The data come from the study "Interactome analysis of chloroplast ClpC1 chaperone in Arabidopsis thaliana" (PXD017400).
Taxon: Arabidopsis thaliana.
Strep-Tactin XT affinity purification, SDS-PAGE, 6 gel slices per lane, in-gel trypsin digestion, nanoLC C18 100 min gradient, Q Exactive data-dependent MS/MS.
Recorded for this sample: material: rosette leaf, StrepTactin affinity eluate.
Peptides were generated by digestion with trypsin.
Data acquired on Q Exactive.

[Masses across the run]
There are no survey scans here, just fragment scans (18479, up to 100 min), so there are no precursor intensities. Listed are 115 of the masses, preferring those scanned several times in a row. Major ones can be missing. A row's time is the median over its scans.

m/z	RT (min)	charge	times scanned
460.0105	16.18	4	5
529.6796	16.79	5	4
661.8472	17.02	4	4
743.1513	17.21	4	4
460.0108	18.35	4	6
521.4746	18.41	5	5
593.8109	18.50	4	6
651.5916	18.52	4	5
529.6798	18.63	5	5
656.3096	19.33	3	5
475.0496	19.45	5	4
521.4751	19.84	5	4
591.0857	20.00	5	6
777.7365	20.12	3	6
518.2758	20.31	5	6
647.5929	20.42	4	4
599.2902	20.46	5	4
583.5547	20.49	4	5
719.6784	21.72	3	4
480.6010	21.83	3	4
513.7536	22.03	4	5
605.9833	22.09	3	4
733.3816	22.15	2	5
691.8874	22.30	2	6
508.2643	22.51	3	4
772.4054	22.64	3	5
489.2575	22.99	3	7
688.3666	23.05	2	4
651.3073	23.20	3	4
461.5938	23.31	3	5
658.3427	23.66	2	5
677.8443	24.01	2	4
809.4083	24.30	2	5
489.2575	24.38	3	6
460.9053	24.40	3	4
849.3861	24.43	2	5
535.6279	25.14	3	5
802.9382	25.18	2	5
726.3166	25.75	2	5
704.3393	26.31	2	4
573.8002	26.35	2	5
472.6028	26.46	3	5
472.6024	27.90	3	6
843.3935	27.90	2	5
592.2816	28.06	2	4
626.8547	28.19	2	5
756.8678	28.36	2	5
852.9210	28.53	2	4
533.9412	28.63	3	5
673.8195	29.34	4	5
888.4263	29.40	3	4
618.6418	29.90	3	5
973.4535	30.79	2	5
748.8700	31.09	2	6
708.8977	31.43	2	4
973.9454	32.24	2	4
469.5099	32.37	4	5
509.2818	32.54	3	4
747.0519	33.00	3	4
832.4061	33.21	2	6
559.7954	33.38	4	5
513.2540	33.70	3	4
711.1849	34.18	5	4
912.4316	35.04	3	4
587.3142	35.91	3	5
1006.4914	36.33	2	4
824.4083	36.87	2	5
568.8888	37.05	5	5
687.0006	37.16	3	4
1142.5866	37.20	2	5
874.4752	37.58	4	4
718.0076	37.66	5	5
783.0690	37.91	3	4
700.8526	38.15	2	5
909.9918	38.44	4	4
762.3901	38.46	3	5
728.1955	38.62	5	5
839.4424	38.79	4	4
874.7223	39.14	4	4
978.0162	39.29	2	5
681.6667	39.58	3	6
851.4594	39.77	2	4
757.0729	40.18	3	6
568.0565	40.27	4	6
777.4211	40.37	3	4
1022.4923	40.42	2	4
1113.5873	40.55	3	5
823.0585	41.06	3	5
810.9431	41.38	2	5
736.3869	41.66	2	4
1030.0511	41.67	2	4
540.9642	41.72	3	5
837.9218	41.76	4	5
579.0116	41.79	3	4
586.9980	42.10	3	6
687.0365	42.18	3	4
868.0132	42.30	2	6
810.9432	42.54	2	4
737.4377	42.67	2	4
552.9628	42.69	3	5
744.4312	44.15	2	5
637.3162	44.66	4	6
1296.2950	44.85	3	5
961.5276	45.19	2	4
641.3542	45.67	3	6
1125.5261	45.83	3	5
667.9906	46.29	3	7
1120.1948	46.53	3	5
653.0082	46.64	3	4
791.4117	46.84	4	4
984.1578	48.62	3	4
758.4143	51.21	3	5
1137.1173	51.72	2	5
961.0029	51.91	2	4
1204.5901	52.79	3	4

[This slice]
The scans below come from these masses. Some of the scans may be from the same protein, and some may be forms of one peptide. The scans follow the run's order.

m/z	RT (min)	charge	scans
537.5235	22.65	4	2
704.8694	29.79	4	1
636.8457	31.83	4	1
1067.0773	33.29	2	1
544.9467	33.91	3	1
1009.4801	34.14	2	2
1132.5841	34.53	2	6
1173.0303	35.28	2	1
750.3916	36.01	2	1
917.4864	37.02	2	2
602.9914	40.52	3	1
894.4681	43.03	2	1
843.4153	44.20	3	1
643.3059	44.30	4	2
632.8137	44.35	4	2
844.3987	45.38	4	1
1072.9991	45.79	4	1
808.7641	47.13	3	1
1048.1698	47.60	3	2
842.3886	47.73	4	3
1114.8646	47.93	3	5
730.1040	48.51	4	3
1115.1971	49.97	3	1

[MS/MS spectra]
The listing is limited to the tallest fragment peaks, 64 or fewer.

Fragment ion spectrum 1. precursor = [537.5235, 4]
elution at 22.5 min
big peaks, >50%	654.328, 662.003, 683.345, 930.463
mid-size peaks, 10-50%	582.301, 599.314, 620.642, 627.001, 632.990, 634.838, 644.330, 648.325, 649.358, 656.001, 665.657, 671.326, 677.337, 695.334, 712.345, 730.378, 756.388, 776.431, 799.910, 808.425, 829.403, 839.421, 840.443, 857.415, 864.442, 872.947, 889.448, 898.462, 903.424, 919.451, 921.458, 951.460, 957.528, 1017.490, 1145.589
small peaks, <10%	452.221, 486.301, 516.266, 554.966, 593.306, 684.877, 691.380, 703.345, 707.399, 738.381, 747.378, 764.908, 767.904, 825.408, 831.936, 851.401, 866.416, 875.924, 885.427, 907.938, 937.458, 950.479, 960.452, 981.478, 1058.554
ID: VSTDESDRLLKM(+15.99)EETLHK
Certainty: secure, 99%
Fragment assignments: 452.221 y7(2+); 516.266 y8(2+); 582.301 y14(3+); 620.642 y15(3+); 654.328 y16(3+); 683.345 y17(3+); 707.399 y11(2+); 738.381 y6-H2O; 756.388 y6; 764.908 y12(2+); 776.431 y13-CH4SO(2+); 799.910 y13-NH3(2+); 808.425 y13(2+); 839.421 y7-CH4SO; 864.442 y14-NH3(2+); 872.947 y14(2+); 875.924 b15(2+); 885.427 y7-H2O; 898.462 y15-CH4SO(2+); 903.424 y7; 921.458 y15-H2O(2+); 930.463 y15(2+)

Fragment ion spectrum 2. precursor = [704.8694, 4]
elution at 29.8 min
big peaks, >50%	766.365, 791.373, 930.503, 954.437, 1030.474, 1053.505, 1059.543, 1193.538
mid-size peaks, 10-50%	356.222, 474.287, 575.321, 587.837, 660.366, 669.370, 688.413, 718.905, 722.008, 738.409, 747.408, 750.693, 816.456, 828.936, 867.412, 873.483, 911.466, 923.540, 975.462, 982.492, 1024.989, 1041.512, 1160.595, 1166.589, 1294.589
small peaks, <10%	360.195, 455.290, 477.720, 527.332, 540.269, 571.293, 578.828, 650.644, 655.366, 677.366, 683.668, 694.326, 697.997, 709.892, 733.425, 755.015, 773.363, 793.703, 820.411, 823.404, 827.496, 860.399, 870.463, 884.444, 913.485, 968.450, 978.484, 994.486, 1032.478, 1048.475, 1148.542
ID: HTVSKLIGSPPGYVGYTEGGQLTEAVR
Certainty: probable, 90%
Fragment assignments: 571.293 int. PPGYVG; 575.321 y5; 578.828 b12-H2O(2+); 587.837 b12(2+); 660.366 b13-H2O(2+); 669.370 b13(2+); 709.892 b14-H2O(2+); 718.905 b14(2+); 738.409 b15-H2O(2+); 747.408 b15(2+); 816.456 y7; 820.411 b16-NH3(2+); 828.936 b16(2+); 870.463 b17-H2O(2+); 873.483 y8; 913.485 y9-NH3; 923.540 b9; 930.503 y9; 982.492 y19-NH3(2+); 1041.512 y10-H2O; 1059.543 y10; 1160.595 y11

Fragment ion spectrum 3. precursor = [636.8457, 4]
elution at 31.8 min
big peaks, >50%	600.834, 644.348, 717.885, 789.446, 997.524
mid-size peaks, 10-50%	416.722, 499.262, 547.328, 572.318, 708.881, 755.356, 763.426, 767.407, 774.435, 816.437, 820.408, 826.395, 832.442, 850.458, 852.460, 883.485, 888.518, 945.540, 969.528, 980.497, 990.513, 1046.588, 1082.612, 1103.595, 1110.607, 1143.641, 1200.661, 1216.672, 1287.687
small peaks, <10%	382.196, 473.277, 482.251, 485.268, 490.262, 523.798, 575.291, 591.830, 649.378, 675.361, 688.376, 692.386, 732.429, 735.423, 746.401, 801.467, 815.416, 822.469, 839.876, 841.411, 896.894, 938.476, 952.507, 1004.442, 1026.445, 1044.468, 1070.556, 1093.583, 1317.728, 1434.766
ID: NPNRPIASFIFSGPTGVGK(+57.02)SELAK
Certainty: uncertain, 45%
Other contenders: NPNRPIASFIFSGPTGVGKSE(+57.02)LAK [outside chance, 20%]; other [outside chance, 35%]
Fragment assignments under the best match: 416.722 b8-H2O(2+); 473.277 y9(2+); 482.251 b4; 490.262 b9-H2O(2+); 499.262 b9(2+); 523.798 y10(2+); 572.318 y11(2+); 591.830 y12-H2O(2+); 600.834 y12(2+); 644.348 y13(2+); 649.378 int. PNRPIA; 675.361 b6-NH3; 688.376 y20(3+); 692.386 b6; 708.881 y14-H2O(2+); 717.885 y14(2+); 732.429 y6; 735.423 a7; 746.401 b7-NH3; 763.426 b7; 774.435 y15(2+); 789.446 y7; 820.408 b16-NH3(2+); 832.442 b8-H2O; 850.458 b8; 888.518 y8; 945.540 y9; 969.528 a9; 980.497 b9-NH3; 997.524 b9; 1046.588 y10; 1082.612 a10; 1093.583 b10-NH3; 1110.607 b10; 1143.641 y11; 1200.661 y12; 1287.687 y13; 1434.766 y14

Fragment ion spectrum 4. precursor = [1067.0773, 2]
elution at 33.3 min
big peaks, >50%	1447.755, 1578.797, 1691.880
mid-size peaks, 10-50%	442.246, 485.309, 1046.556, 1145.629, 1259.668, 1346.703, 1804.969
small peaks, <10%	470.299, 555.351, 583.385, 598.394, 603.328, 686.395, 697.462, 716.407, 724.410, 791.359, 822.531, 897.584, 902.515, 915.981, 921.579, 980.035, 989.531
ID: NTLLIMTSNVGSSVIEK(+57.02)GGR
Certainty: uncertain, 50%
Other contenders: NTLLIMTSNVGSSVIE(+57.02)KGGR [outside chance, 20%]; other [outside chance, 30%]
Fragment assignments under the best match: 555.351 b5; 603.328 y5; 686.395 b6; 716.407 y6; 902.515 y8; 989.531 y9; 1046.556 y10; 1145.629 y11; 1259.668 y12; 1346.703 y13; 1447.755 y14; 1578.797 y15; 1691.880 y16; 1804.969 y17

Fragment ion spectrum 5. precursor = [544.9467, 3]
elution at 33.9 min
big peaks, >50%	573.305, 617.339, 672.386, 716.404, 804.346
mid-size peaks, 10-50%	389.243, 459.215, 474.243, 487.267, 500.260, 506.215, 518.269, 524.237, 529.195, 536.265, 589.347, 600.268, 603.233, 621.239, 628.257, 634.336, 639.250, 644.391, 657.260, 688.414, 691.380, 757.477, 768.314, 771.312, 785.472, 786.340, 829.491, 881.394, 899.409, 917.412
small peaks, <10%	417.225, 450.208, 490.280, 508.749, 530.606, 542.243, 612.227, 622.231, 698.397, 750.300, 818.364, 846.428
ID: RPYTVVLFDEIEK, carrying an aluminium ion in place of three protons (+23.958 Da) at an undetermined site
Certainty: probable, 90%
Fragment assignments: 389.243 y3; 417.225 b3; 450.208 y7-H2O(2+); 459.215 y7(2+); 490.280 a4; 500.260 b4-H2O; 508.749 y8(2+); 518.269 b4; 524.237 y4-H2O; 542.243 y4; 589.347 a5; 617.339 b5; 639.250 y5-H2O; 657.260 y5; 688.414 a6; 698.397 b6-H2O; 716.404 b6; 786.340 y6-H2O; 804.346 y6; 829.491 b7; 899.409 y7-H2O; 917.412 y7

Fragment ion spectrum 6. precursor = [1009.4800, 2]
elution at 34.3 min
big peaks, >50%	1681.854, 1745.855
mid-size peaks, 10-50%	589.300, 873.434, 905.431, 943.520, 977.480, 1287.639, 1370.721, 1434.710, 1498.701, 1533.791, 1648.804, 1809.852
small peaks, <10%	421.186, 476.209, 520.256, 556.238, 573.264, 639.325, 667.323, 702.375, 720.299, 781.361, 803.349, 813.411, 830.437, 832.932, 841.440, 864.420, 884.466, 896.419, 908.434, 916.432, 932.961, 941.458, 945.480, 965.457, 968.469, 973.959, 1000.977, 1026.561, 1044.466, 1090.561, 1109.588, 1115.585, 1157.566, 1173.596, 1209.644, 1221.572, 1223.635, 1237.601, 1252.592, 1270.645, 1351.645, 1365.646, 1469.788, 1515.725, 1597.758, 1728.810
ID: AHPDVFNM(+15.99)M(+15.99)LQILEDGR
Certainty: secure, 99%
Fragment assignments: 421.186 b4; 476.209 y4; 520.256 b5; 573.264 int. PDVFN; 589.300 y5; 639.325 a6; 667.323 b6; 702.375 y6; 720.299 int. PDVFNM(+15.99); 781.361 b7; 813.411 y7-NH3; 830.437 y7; 873.434 y15-CH4SO(2+); 896.419 y15-H2O(2+); 905.431 y15(2+); 943.520 y8; 965.457 y16-NH3(2+); 973.959 y16(2+); 977.480 parent-CH4SO(2+); 1000.977 parent-NH3(2+); 1026.561 y9-CH4SO; 1090.561 y9; 1173.596 y10-CH4SO; 1237.601 y10; 1287.639 y11-CH4SO; 1351.645 y11; 1434.710 y12-CH4SO; 1498.701 y12; 1597.758 y13; 1648.804 y14-CH4SO; 1745.855 y15-CH4SO; 1809.852 y15

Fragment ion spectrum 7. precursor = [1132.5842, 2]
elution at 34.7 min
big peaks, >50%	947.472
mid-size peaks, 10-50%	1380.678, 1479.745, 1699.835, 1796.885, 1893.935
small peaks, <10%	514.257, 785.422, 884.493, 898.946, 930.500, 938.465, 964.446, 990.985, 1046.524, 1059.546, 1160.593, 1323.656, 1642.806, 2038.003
Compared with scan 2, the neutral mass is about 552.29 Da lighter. Shared peaks include scan 2's y9, y10 and y11.
ID: LIGSPPGYVGYTEGGQLTEAVR
Certainty: secure, 99%
Fragment assignments: 785.422 b8; 884.493 b9; 898.946 y17(2+); 930.500 y9; 938.465 y18-H2O(2+); 947.472 y18(2+); 990.985 y19(2+); 1059.546 y10; 1160.593 y11; 1323.656 y12; 1380.678 y13; 1479.745 y14; 1642.806 y15; 1699.835 y16; 1796.885 y17; 1893.935 y18; 2038.003 y20

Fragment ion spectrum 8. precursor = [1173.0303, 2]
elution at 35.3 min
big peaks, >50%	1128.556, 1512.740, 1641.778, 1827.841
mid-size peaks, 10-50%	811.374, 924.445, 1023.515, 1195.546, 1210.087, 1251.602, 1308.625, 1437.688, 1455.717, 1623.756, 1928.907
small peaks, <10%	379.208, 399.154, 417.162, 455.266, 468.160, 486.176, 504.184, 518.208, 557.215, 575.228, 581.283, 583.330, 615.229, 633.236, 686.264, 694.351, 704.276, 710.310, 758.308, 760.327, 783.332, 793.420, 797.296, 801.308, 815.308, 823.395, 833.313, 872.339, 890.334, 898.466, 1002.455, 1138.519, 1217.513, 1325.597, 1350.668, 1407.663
ID: AESETGEEGPMVTESDIQHIVS
Certainty: probable, 90%
Fragment assignments: 379.208 int. IQH; 399.154 b4-H2O; 417.162 b4; 455.266 y4; 518.208 b5; 557.215 b6-H2O; 575.228 b6; 583.330 y5; 686.264 b7-H2O; 704.276 b7; 793.420 y7-H2O; 815.308 b8-H2O; 833.313 b8; 872.339 b9-H2O; 890.334 b9; 898.466 y8; 1128.556 y10; 1217.513 b12; 1437.688 y13-H2O; 1455.717 y13; 1512.740 y14; 1623.756 y15-H2O; 1641.778 y15; 1827.841 y17; 1928.907 y18

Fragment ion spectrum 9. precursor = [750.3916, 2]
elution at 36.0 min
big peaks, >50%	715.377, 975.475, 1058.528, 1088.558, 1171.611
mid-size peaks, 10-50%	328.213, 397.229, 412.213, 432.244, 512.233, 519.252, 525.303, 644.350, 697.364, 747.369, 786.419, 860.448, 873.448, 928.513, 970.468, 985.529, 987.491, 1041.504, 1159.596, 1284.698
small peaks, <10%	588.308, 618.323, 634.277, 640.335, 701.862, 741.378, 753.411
ID: PDKAIDLIDEAGSR
Certainty: secure, 99%
Fragment assignments: 519.252 y5; 525.303 b5; 634.277 y6; 640.335 b6; 644.350 y12(2+); 701.862 y13(2+); 741.378 parent-H2O(2+); 747.369 y7; 753.411 b7; 860.448 y8; 975.475 y9; 1088.558 y10; 1159.596 y11

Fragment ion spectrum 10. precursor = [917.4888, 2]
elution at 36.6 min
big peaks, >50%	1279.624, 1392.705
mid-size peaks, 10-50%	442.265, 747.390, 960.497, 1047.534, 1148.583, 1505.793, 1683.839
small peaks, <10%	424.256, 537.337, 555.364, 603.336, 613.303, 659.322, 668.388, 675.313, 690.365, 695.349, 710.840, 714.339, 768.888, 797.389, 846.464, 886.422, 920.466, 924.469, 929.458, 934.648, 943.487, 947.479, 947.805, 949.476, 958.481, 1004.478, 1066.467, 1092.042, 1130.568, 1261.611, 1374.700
ID: NTLLIMTSNVGSS(+27.99)VIEK
Certainty: favoured, 80%
Other contenders: other [outside chance, 20%]
Fragment assignments: 424.256 b4-H2O; 442.265 b4; 537.337 b5-H2O; 603.336 y5; 668.388 b6-H2O; 690.365 y6; 747.390 y7; 846.464 y8; 960.497 y9; 1047.534 y10; 1130.568 y11-H2O; 1148.583 y11; 1261.611 y12-H2O; 1279.624 y12; 1374.700 y13-H2O; 1392.705 y13; 1505.793 y14

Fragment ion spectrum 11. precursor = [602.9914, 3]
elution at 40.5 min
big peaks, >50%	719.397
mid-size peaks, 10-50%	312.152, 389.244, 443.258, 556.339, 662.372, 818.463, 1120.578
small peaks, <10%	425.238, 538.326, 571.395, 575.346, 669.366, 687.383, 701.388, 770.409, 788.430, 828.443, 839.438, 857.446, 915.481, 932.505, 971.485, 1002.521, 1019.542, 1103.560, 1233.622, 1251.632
ID: N(+0.98)TLLIMTSNVGSSVIEK
Certainty: secure, 98%
Fragment assignments: 312.152 b3-H2O; 389.244 y3; 425.238 b4-H2O; 443.258 b4; 538.326 b5-H2O; 556.339 b5; 575.346 y5; 662.372 y6; 669.366 b6-H2O; 687.383 b6; 701.388 y7-H2O; 719.397 y7; 770.409 b7-H2O; 788.430 b7; 818.463 y8; 857.446 b8-H2O; 915.481 y9-NH3; 932.505 y9; 971.485 b9-H2O; 1002.521 y10-NH3; 1019.542 y10; 1103.560 y11-NH3; 1120.578 y11; 1233.622 y12-H2O; 1251.632 y12

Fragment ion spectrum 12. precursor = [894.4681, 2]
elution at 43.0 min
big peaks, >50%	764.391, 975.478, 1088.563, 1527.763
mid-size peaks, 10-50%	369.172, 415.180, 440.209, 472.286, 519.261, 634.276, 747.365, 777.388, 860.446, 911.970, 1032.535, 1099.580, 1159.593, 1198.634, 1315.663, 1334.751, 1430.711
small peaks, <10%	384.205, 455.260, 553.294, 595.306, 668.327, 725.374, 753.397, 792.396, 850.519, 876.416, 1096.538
Compared with scan 9, this peptide measures about 288.15 Da heavier. Recurring here: scan 9's y5, y6, y7, y8, y9, y10 and y11.
ID: FLPDK(+27.99)AIDLIDEAGSR
Certainty: probable, 90%
Fragment assignments: 519.261 y5; 553.294 int. PDK(+27.99)AI; 634.276 y6; 668.327 int. PDK(+27.99)AID; 747.365 y7; 764.391 y14(2+); 860.446 y8; 975.478 y9; 1088.563 y10; 1159.593 y11; 1315.663 y12; 1430.711 y13; 1527.763 y14

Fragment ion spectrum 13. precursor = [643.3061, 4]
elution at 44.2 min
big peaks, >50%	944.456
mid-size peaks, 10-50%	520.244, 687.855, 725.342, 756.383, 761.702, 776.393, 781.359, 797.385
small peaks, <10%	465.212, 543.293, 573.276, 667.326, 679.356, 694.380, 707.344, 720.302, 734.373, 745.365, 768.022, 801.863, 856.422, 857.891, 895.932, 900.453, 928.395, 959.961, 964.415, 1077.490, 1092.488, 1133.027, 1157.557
ID: AHPDVFNM(+15.99)MLQILEDGRLTDSK, carrying an aluminium ion in place of three protons (+23.958 Da) at an undetermined site
Certainty: outside chance, 30%
Other contenders: AHPDVFNMM(+15.99)LQILEDGRLTDSK and an aluminium ion in place of three protons (+23.958 Da), position not fixed by the fragments [outside chance, 10%]; other [uncertain, 60%]
Fragment assignments under the best match: 520.244 b5; 667.326 b6; 707.344 b12(2+); 720.302 int. PDVFNM(+15.99); 756.383 y13(2+); 781.359 b7; 928.395 b8; 1133.027 y19(2+); 1157.557 y10

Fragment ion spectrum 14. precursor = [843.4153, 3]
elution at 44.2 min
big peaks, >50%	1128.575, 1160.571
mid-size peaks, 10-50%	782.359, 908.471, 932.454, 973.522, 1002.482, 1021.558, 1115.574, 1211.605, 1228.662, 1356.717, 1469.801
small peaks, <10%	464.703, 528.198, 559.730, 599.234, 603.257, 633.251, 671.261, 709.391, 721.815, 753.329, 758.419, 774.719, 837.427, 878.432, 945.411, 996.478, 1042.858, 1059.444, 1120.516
ID: AHPDVFNM(+15.99)MLQILEDGRLTD(-18.01)SK
Certainty: outside chance, 20%
Other contenders: AHPDVFNM(+15.99)MLQILEDGRLT(-18.01)DSK [outside chance, 10%]; AHPDVFNM(+15.99)MLQILEDGRLTDS(-18.01)K [outside chance, 5%]; other [favoured, 65%]
Fragment assignments under the best match: 464.703 b8(2+); 758.419 y7; 996.478 y17-NH3(2+); 1002.482 y9; 1059.444 b9; 1115.574 y10; 1128.575 y20-CH4SO(2+); 1160.571 y20(2+); 1228.662 y11; 1356.717 y12; 1469.801 y13

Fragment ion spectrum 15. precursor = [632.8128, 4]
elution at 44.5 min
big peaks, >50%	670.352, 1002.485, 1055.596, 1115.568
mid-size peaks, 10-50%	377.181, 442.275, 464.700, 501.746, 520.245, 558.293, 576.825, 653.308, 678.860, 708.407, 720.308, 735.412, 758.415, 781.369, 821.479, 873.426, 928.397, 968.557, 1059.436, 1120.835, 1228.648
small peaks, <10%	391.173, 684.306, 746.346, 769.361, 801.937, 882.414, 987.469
ID: AHPDVFNM(+15.99)MLQILEDGRLTD(-18.01)SK
Certainty: outside chance, 20%
Other contenders: AHPDVFNM(+15.99)MLQILEDGRLT(-18.01)DSK [outside chance, 10%]; AHPDVFNM(+15.99)MLQILEDGRLTDS(-18.01)K [outside chance, 5%]; other [favoured, 65%]
Fragment assignments under the best match: 464.700 b8(2+); 501.746 y9(2+); 520.245 b5; 558.293 y10(2+); 670.352 y12-NH3(2+); 678.860 y12(2+); 735.412 y13(2+); 758.415 y7; 781.369 b7; 928.397 b8; 1002.485 y9; 1059.436 b9; 1115.568 y10; 1228.648 y11

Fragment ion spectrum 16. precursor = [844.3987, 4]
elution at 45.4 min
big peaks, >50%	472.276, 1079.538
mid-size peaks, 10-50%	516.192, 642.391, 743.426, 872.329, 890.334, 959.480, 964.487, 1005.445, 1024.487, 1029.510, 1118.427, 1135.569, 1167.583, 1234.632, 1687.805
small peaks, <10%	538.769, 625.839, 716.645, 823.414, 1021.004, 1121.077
ID: AESETGEEGPMVTESDIQHIVSSW(+31.99)TGIPVEK
Certainty: uncertain, 40%
Other contenders: other [uncertain, 60%]
Fragment assignments: 472.276 y4; 642.391 y6; 743.426 y7; 872.329 b9-H2O; 890.334 b9; 964.487 y17(2+); 1079.538 y19(2+); 1118.427 b11; 1135.569 y10; 1234.632 y11

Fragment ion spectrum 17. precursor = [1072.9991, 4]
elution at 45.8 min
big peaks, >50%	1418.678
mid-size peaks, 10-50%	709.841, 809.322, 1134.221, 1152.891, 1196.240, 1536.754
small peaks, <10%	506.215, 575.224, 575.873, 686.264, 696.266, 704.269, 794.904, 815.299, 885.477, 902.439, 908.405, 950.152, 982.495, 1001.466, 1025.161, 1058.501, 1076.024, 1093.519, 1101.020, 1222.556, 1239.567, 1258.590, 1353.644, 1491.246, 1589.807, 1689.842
ID: AESETGEEGPMVTESDIQHIVSSWTGIPVEK(+57.02)VSTDESDR
Certainty: outside chance, 35%
Other contenders: other [favoured, 65%]
Fragment assignments: 506.215 y4; 575.224 b6; 686.264 b7-H2O; 704.269 b7; 709.841 y12(2+); 794.904 y14(2+); 809.322 y7; 815.299 b8-H2O; 908.405 y8; 1093.519 y9; 1152.891 y31(3+); 1222.556 y10; 1418.678 y12; 1536.754 y27(2+); 1689.842 y15

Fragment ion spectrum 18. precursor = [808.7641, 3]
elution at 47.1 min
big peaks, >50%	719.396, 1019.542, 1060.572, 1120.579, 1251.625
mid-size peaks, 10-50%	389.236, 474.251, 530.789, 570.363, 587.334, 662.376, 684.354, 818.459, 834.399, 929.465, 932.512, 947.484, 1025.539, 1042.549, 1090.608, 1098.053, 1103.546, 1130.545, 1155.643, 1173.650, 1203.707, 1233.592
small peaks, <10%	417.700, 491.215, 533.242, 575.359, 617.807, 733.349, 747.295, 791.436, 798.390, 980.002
ID: T(+27.99)VDFKNTLLIMTSNVGSSVIEK
Certainty: uncertain, 40%
Other contenders: (+27.99)-TVDFKNTLLIMTSNVGSSVIEK [outside chance, 35%]; other [outside chance, 25%]
Fragment assignments under the best match: 389.236 y3; 417.700 b7(2+); 474.251 b8(2+); 491.215 b4; 530.789 b9(2+); 587.334 b10(2+); 617.807 y12-NH3(2+); 662.376 y6; 719.396 y7; 733.349 b6; 818.459 y8; 834.399 b7; 929.465 b8-H2O; 932.512 y9; 947.484 b8; 1019.542 y10; 1042.549 b9-H2O; 1060.572 b9; 1103.546 y11-NH3; 1120.579 y11; 1155.643 b10-H2O; 1173.650 b10; 1233.592 y12-H2O; 1251.625 y12

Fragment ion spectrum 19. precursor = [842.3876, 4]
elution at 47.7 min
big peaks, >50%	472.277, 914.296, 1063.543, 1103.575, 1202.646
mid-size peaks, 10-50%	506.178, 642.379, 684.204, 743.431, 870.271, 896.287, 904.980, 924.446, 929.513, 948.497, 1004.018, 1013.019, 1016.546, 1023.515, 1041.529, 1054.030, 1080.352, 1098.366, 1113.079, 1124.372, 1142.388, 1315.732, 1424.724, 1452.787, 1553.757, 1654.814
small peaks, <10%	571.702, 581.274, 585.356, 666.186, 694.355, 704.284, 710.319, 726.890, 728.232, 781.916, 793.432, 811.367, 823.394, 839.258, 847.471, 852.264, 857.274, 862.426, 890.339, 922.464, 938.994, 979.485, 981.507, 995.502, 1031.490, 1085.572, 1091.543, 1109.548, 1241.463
ID: AESETGEEGPMVTESDIQHIVSSWTGIPVEK with an aluminium ion in place of three protons (+23.958 Da); the site is not settled
Certainty: probable, 90%
Fragment assignments: 472.277 y4; 585.356 y5; 642.379 y6; 726.890 y13(2+); 728.232 b7; 743.431 y7; 781.916 y14-H2O(2+); 839.258 b8-H2O; 847.471 y15(2+); 857.274 b8; 896.287 b9-H2O; 904.980 y16(2+); 914.296 b9; 929.513 y8; 948.497 y17(2+); 1004.018 y18-H2O(2+); 1013.019 y18(2+); 1016.546 y9; 1063.543 y19(2+); 1085.572 y10-H2O; 1103.575 y10; 1113.079 y20(2+); 1124.372 b11-H2O; 1142.388 b11; 1202.646 y11; 1241.463 b12; 1315.732 y12; 1452.787 y13

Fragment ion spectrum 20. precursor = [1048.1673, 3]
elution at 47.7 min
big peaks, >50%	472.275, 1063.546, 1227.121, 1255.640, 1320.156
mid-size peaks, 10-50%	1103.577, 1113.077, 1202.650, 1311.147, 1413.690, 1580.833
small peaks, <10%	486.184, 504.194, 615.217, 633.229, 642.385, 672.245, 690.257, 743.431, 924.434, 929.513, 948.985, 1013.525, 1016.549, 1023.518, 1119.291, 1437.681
Against scan 19, the neutral mass is about 224.04 Da lighter. The peaks in common include that scan's y6, y7, y8, y9, y10, y11, y19(2+) and y20(2+). Shifted by that mass: that scan's b7 to 504.194 (b5 here), b8 to 633.229 (b6 here), b9 to 690.257 (b7 here).
ID: SETGEEGPMVTESDIQHIVSSWTGIPVEK
Certainty: probable, 90%
Fragment assignments: 472.275 y4; 486.184 b5-H2O; 504.194 b5; 615.217 b6-H2O; 633.229 b6; 642.385 y6; 672.245 b7-H2O; 690.257 b7; 743.431 y7; 929.513 y8; 1016.549 y9; 1063.546 y19(2+); 1103.577 y10; 1113.077 y20(2+); 1202.650 y11; 1227.121 y22(2+); 1255.640 y23(2+); 1311.147 y24-H2O(2+); 1320.156 y24(2+); 1580.833 y14

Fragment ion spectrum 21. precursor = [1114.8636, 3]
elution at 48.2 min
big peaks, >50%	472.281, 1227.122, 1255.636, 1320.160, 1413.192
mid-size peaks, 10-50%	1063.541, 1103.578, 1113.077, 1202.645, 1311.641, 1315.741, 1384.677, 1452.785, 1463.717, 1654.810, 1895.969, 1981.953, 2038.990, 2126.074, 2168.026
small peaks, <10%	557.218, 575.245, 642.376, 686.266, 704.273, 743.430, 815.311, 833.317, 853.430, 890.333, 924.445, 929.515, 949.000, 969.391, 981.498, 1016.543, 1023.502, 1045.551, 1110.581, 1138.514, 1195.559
Compared with scan 19, this peptide measures about 23.95 Da lighter. Recurring here: that scan's y8, y9, y10, y11, y12, y13, y19(2+) and y20(2+). Moved by the same mass: that scan's b7 to 704.273, b8 to 833.317, b9 to 890.333.
ID: AESETGEEGPMVTESDIQHIVSSWTGIPVEK
Certainty: secure, 99%
Fragment assignments: 472.281 y4; 557.218 b6-H2O; 642.376 y6; 686.266 b7-H2O; 704.273 b7; 743.430 y7; 815.311 b8-H2O; 833.317 b8; 890.333 b9; 929.515 y8; 969.391 b10-H2O; 1016.543 y9; 1063.541 y19(2+); 1103.578 y10; 1113.077 y20(2+); 1202.645 y11; 1227.122 y22(2+); 1255.636 y23(2+); 1311.641 y24-NH3(2+); 1315.741 y12; 1320.160 y24(2+); 1384.677 y25(2+); 1413.192 y26(2+); 1452.785 y13; 1463.717 y27(2+); 1895.969 y17; 2126.074 y19

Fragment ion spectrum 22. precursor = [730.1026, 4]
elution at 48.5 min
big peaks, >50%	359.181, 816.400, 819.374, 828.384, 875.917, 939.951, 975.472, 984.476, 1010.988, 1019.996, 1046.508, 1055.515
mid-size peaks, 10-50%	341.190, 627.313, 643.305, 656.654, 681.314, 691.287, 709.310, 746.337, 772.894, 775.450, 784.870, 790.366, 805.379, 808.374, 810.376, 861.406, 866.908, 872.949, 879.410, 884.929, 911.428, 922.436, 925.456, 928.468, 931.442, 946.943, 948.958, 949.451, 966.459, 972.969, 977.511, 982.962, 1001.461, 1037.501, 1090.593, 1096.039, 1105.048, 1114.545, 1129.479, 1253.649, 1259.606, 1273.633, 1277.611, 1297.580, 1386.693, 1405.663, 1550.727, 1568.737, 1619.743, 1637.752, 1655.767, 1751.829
ID: YTDESLVAAAQLSYQYISDRFLPDK plus an aluminium ion in place of three protons (+23.958 Da), site not determined
Certainty: probable, 90%
Fragment assignments: 656.654 y16(3+); 681.314 a6; 709.310 b6; 775.450 y6; 784.870 y12(2+); 790.366 b7-H2O; 808.374 b7; 819.374 y13-H2O(2+); 828.384 y13(2+); 861.406 b8-H2O; 875.917 y14-H2O(2+); 879.410 b8; 884.929 y14(2+); 939.951 y15-H2O(2+); 948.958 y15(2+); 975.472 y16-H2O(2+); 984.476 y16(2+); 1001.461 y8; 1010.988 y17-H2O(2+); 1019.996 y17(2+); 1046.508 y18-H2O(2+); 1055.515 y18(2+); 1096.039 y19-H2O(2+); 1105.048 y19(2+); 1114.545 y9; 1259.606 y10-H2O; 1277.611 y10; 1405.663 y11; 1550.727 y12-H2O; 1568.737 y12; 1637.752 y13-H2O; 1655.767 y13; 1751.829 y14-NH3

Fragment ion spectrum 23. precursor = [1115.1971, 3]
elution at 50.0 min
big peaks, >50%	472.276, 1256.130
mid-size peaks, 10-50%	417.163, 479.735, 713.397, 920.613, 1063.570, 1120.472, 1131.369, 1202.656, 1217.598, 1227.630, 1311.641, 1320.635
ID: AESETGEEGPMVTESDIQ(+0.98)HIVSSWTGIPVEK
Certainty: outside chance, 25%
Other contenders: AESETGEEGPMVTESDIQHIVSSWTGIPVEK isolated at M+1 [outside chance, 25%]; other [uncertain, 50%]
Fragment assignments under the best match: 417.163 b4; 472.276 y4; 1202.656 y11; 1227.630 y22(2+); 1256.130 y23(2+); 1311.641 y24-H2O(2+); 1320.635 y24(2+)

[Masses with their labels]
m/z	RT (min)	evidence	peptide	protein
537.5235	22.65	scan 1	VSTDESDRLLKM(+15.99)EETLHK	CLPC1
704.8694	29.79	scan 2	HTVSKLIGSPPGYVGYTEGGQLTEAVR	CLPC1 (or a close relative)
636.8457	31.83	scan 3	NPNRPIASFIFSGPTGVGK(+57.02)SELAK (only a guess)	CLPC1 (or a close relative), if the peptide is right
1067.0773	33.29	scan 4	NTLLIMTSNVGSSVIEK(+57.02)GGR (uncertain)	CLPC1 (or a close relative), if the peptide is right
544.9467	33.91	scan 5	RPYTVVLFDEIEK, carrying an aluminium ion in place of three protons (+23.958 Da) at an undetermined site	CLPC1
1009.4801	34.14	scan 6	AHPDVFNM(+15.99)M(+15.99)LQILEDGR	CLPC1 (or a close relative)
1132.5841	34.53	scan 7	LIGSPPGYVGYTEGGQLTEAVR	CLPC1 (or a close relative)
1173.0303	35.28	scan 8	AESETGEEGPMVTESDIQHIVS	CLPC1
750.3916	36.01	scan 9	PDKAIDLIDEAGSR	CLPC1 (or a close relative)
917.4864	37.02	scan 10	NTLLIMTSNVGSS(+27.99)VIEK (uncertain)	CLPC1 (or a close relative), if the peptide is right
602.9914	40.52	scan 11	N(+0.98)TLLIMTSNVGSSVIEK	CLPC1 (or a close relative)
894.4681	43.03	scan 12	FLPDK(+27.99)AIDLIDEAGSR	CLPC1 (or a close relative)
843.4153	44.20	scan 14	AHPDVFNM(+15.99)MLQILEDGRLTD(-18.01)SK (only a guess)	CLPC1 (or a close relative), if the peptide is right
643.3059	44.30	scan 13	AHPDVFNM(+15.99)MLQILEDGRLTDSK with an aluminium ion in place of three protons (+23.958 Da) (unlocalised) (only a guess)	CLPC1 (or a close relative), if the peptide is right
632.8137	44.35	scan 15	AHPDVFNM(+15.99)MLQILEDGRLTD(-18.01)SK (only a guess)	CLPC1 (or a close relative), if the peptide is right
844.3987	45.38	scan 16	AESETGEEGPMVTESDIQHIVSSW(+31.99)TGIPVEK (only a guess)	CLPC1, if the peptide is right
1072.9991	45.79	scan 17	AESETGEEGPMVTESDIQHIVSSWTGIPVEK(+57.02)VSTDESDR (only a guess)	CLPC1, if the peptide is right
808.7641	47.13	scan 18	T(+27.99)VDFKNTLLIMTSNVGSSVIEK (only a guess)	CLPC1 (or a close relative), if the peptide is right
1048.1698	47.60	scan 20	SETGEEGPMVTESDIQHIVSSWTGIPVEK	CLPC1
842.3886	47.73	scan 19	AESETGEEGPMVTESDIQHIVSSWTGIPVEK with an aluminium ion in place of three protons (+23.958 Da) (unlocalised)	CLPC1
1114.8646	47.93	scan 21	AESETGEEGPMVTESDIQHIVSSWTGIPVEK	CLPC1
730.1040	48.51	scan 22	YTDESLVAAAQLSYQYISDRFLPDK with an aluminium ion in place of three protons (+23.958 Da); the site is not settled	CLPC1
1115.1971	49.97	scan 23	AESETGEEGPMVTESDIQ(+0.98)HIVSSWTGIPVEK (only a guess)	CLPC1, if the peptide is right

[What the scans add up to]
- Scans 1, 2, 5, 6, 7, 8, 9, 11, 12, 19, 20, 21 and 22: 12 peptides of Chaperone protein ClpC1, chloroplastic (CLPC1, Q9FI56). These scans cover residues 460-495, 560-608, 681-707, 709-738 and 751-767 of its 929 residues. 6 of the peptides could also come from a close relative. Scans 3, 4, 10, 13, 14, 15, 16, 17, 18 and 23 may belong here too.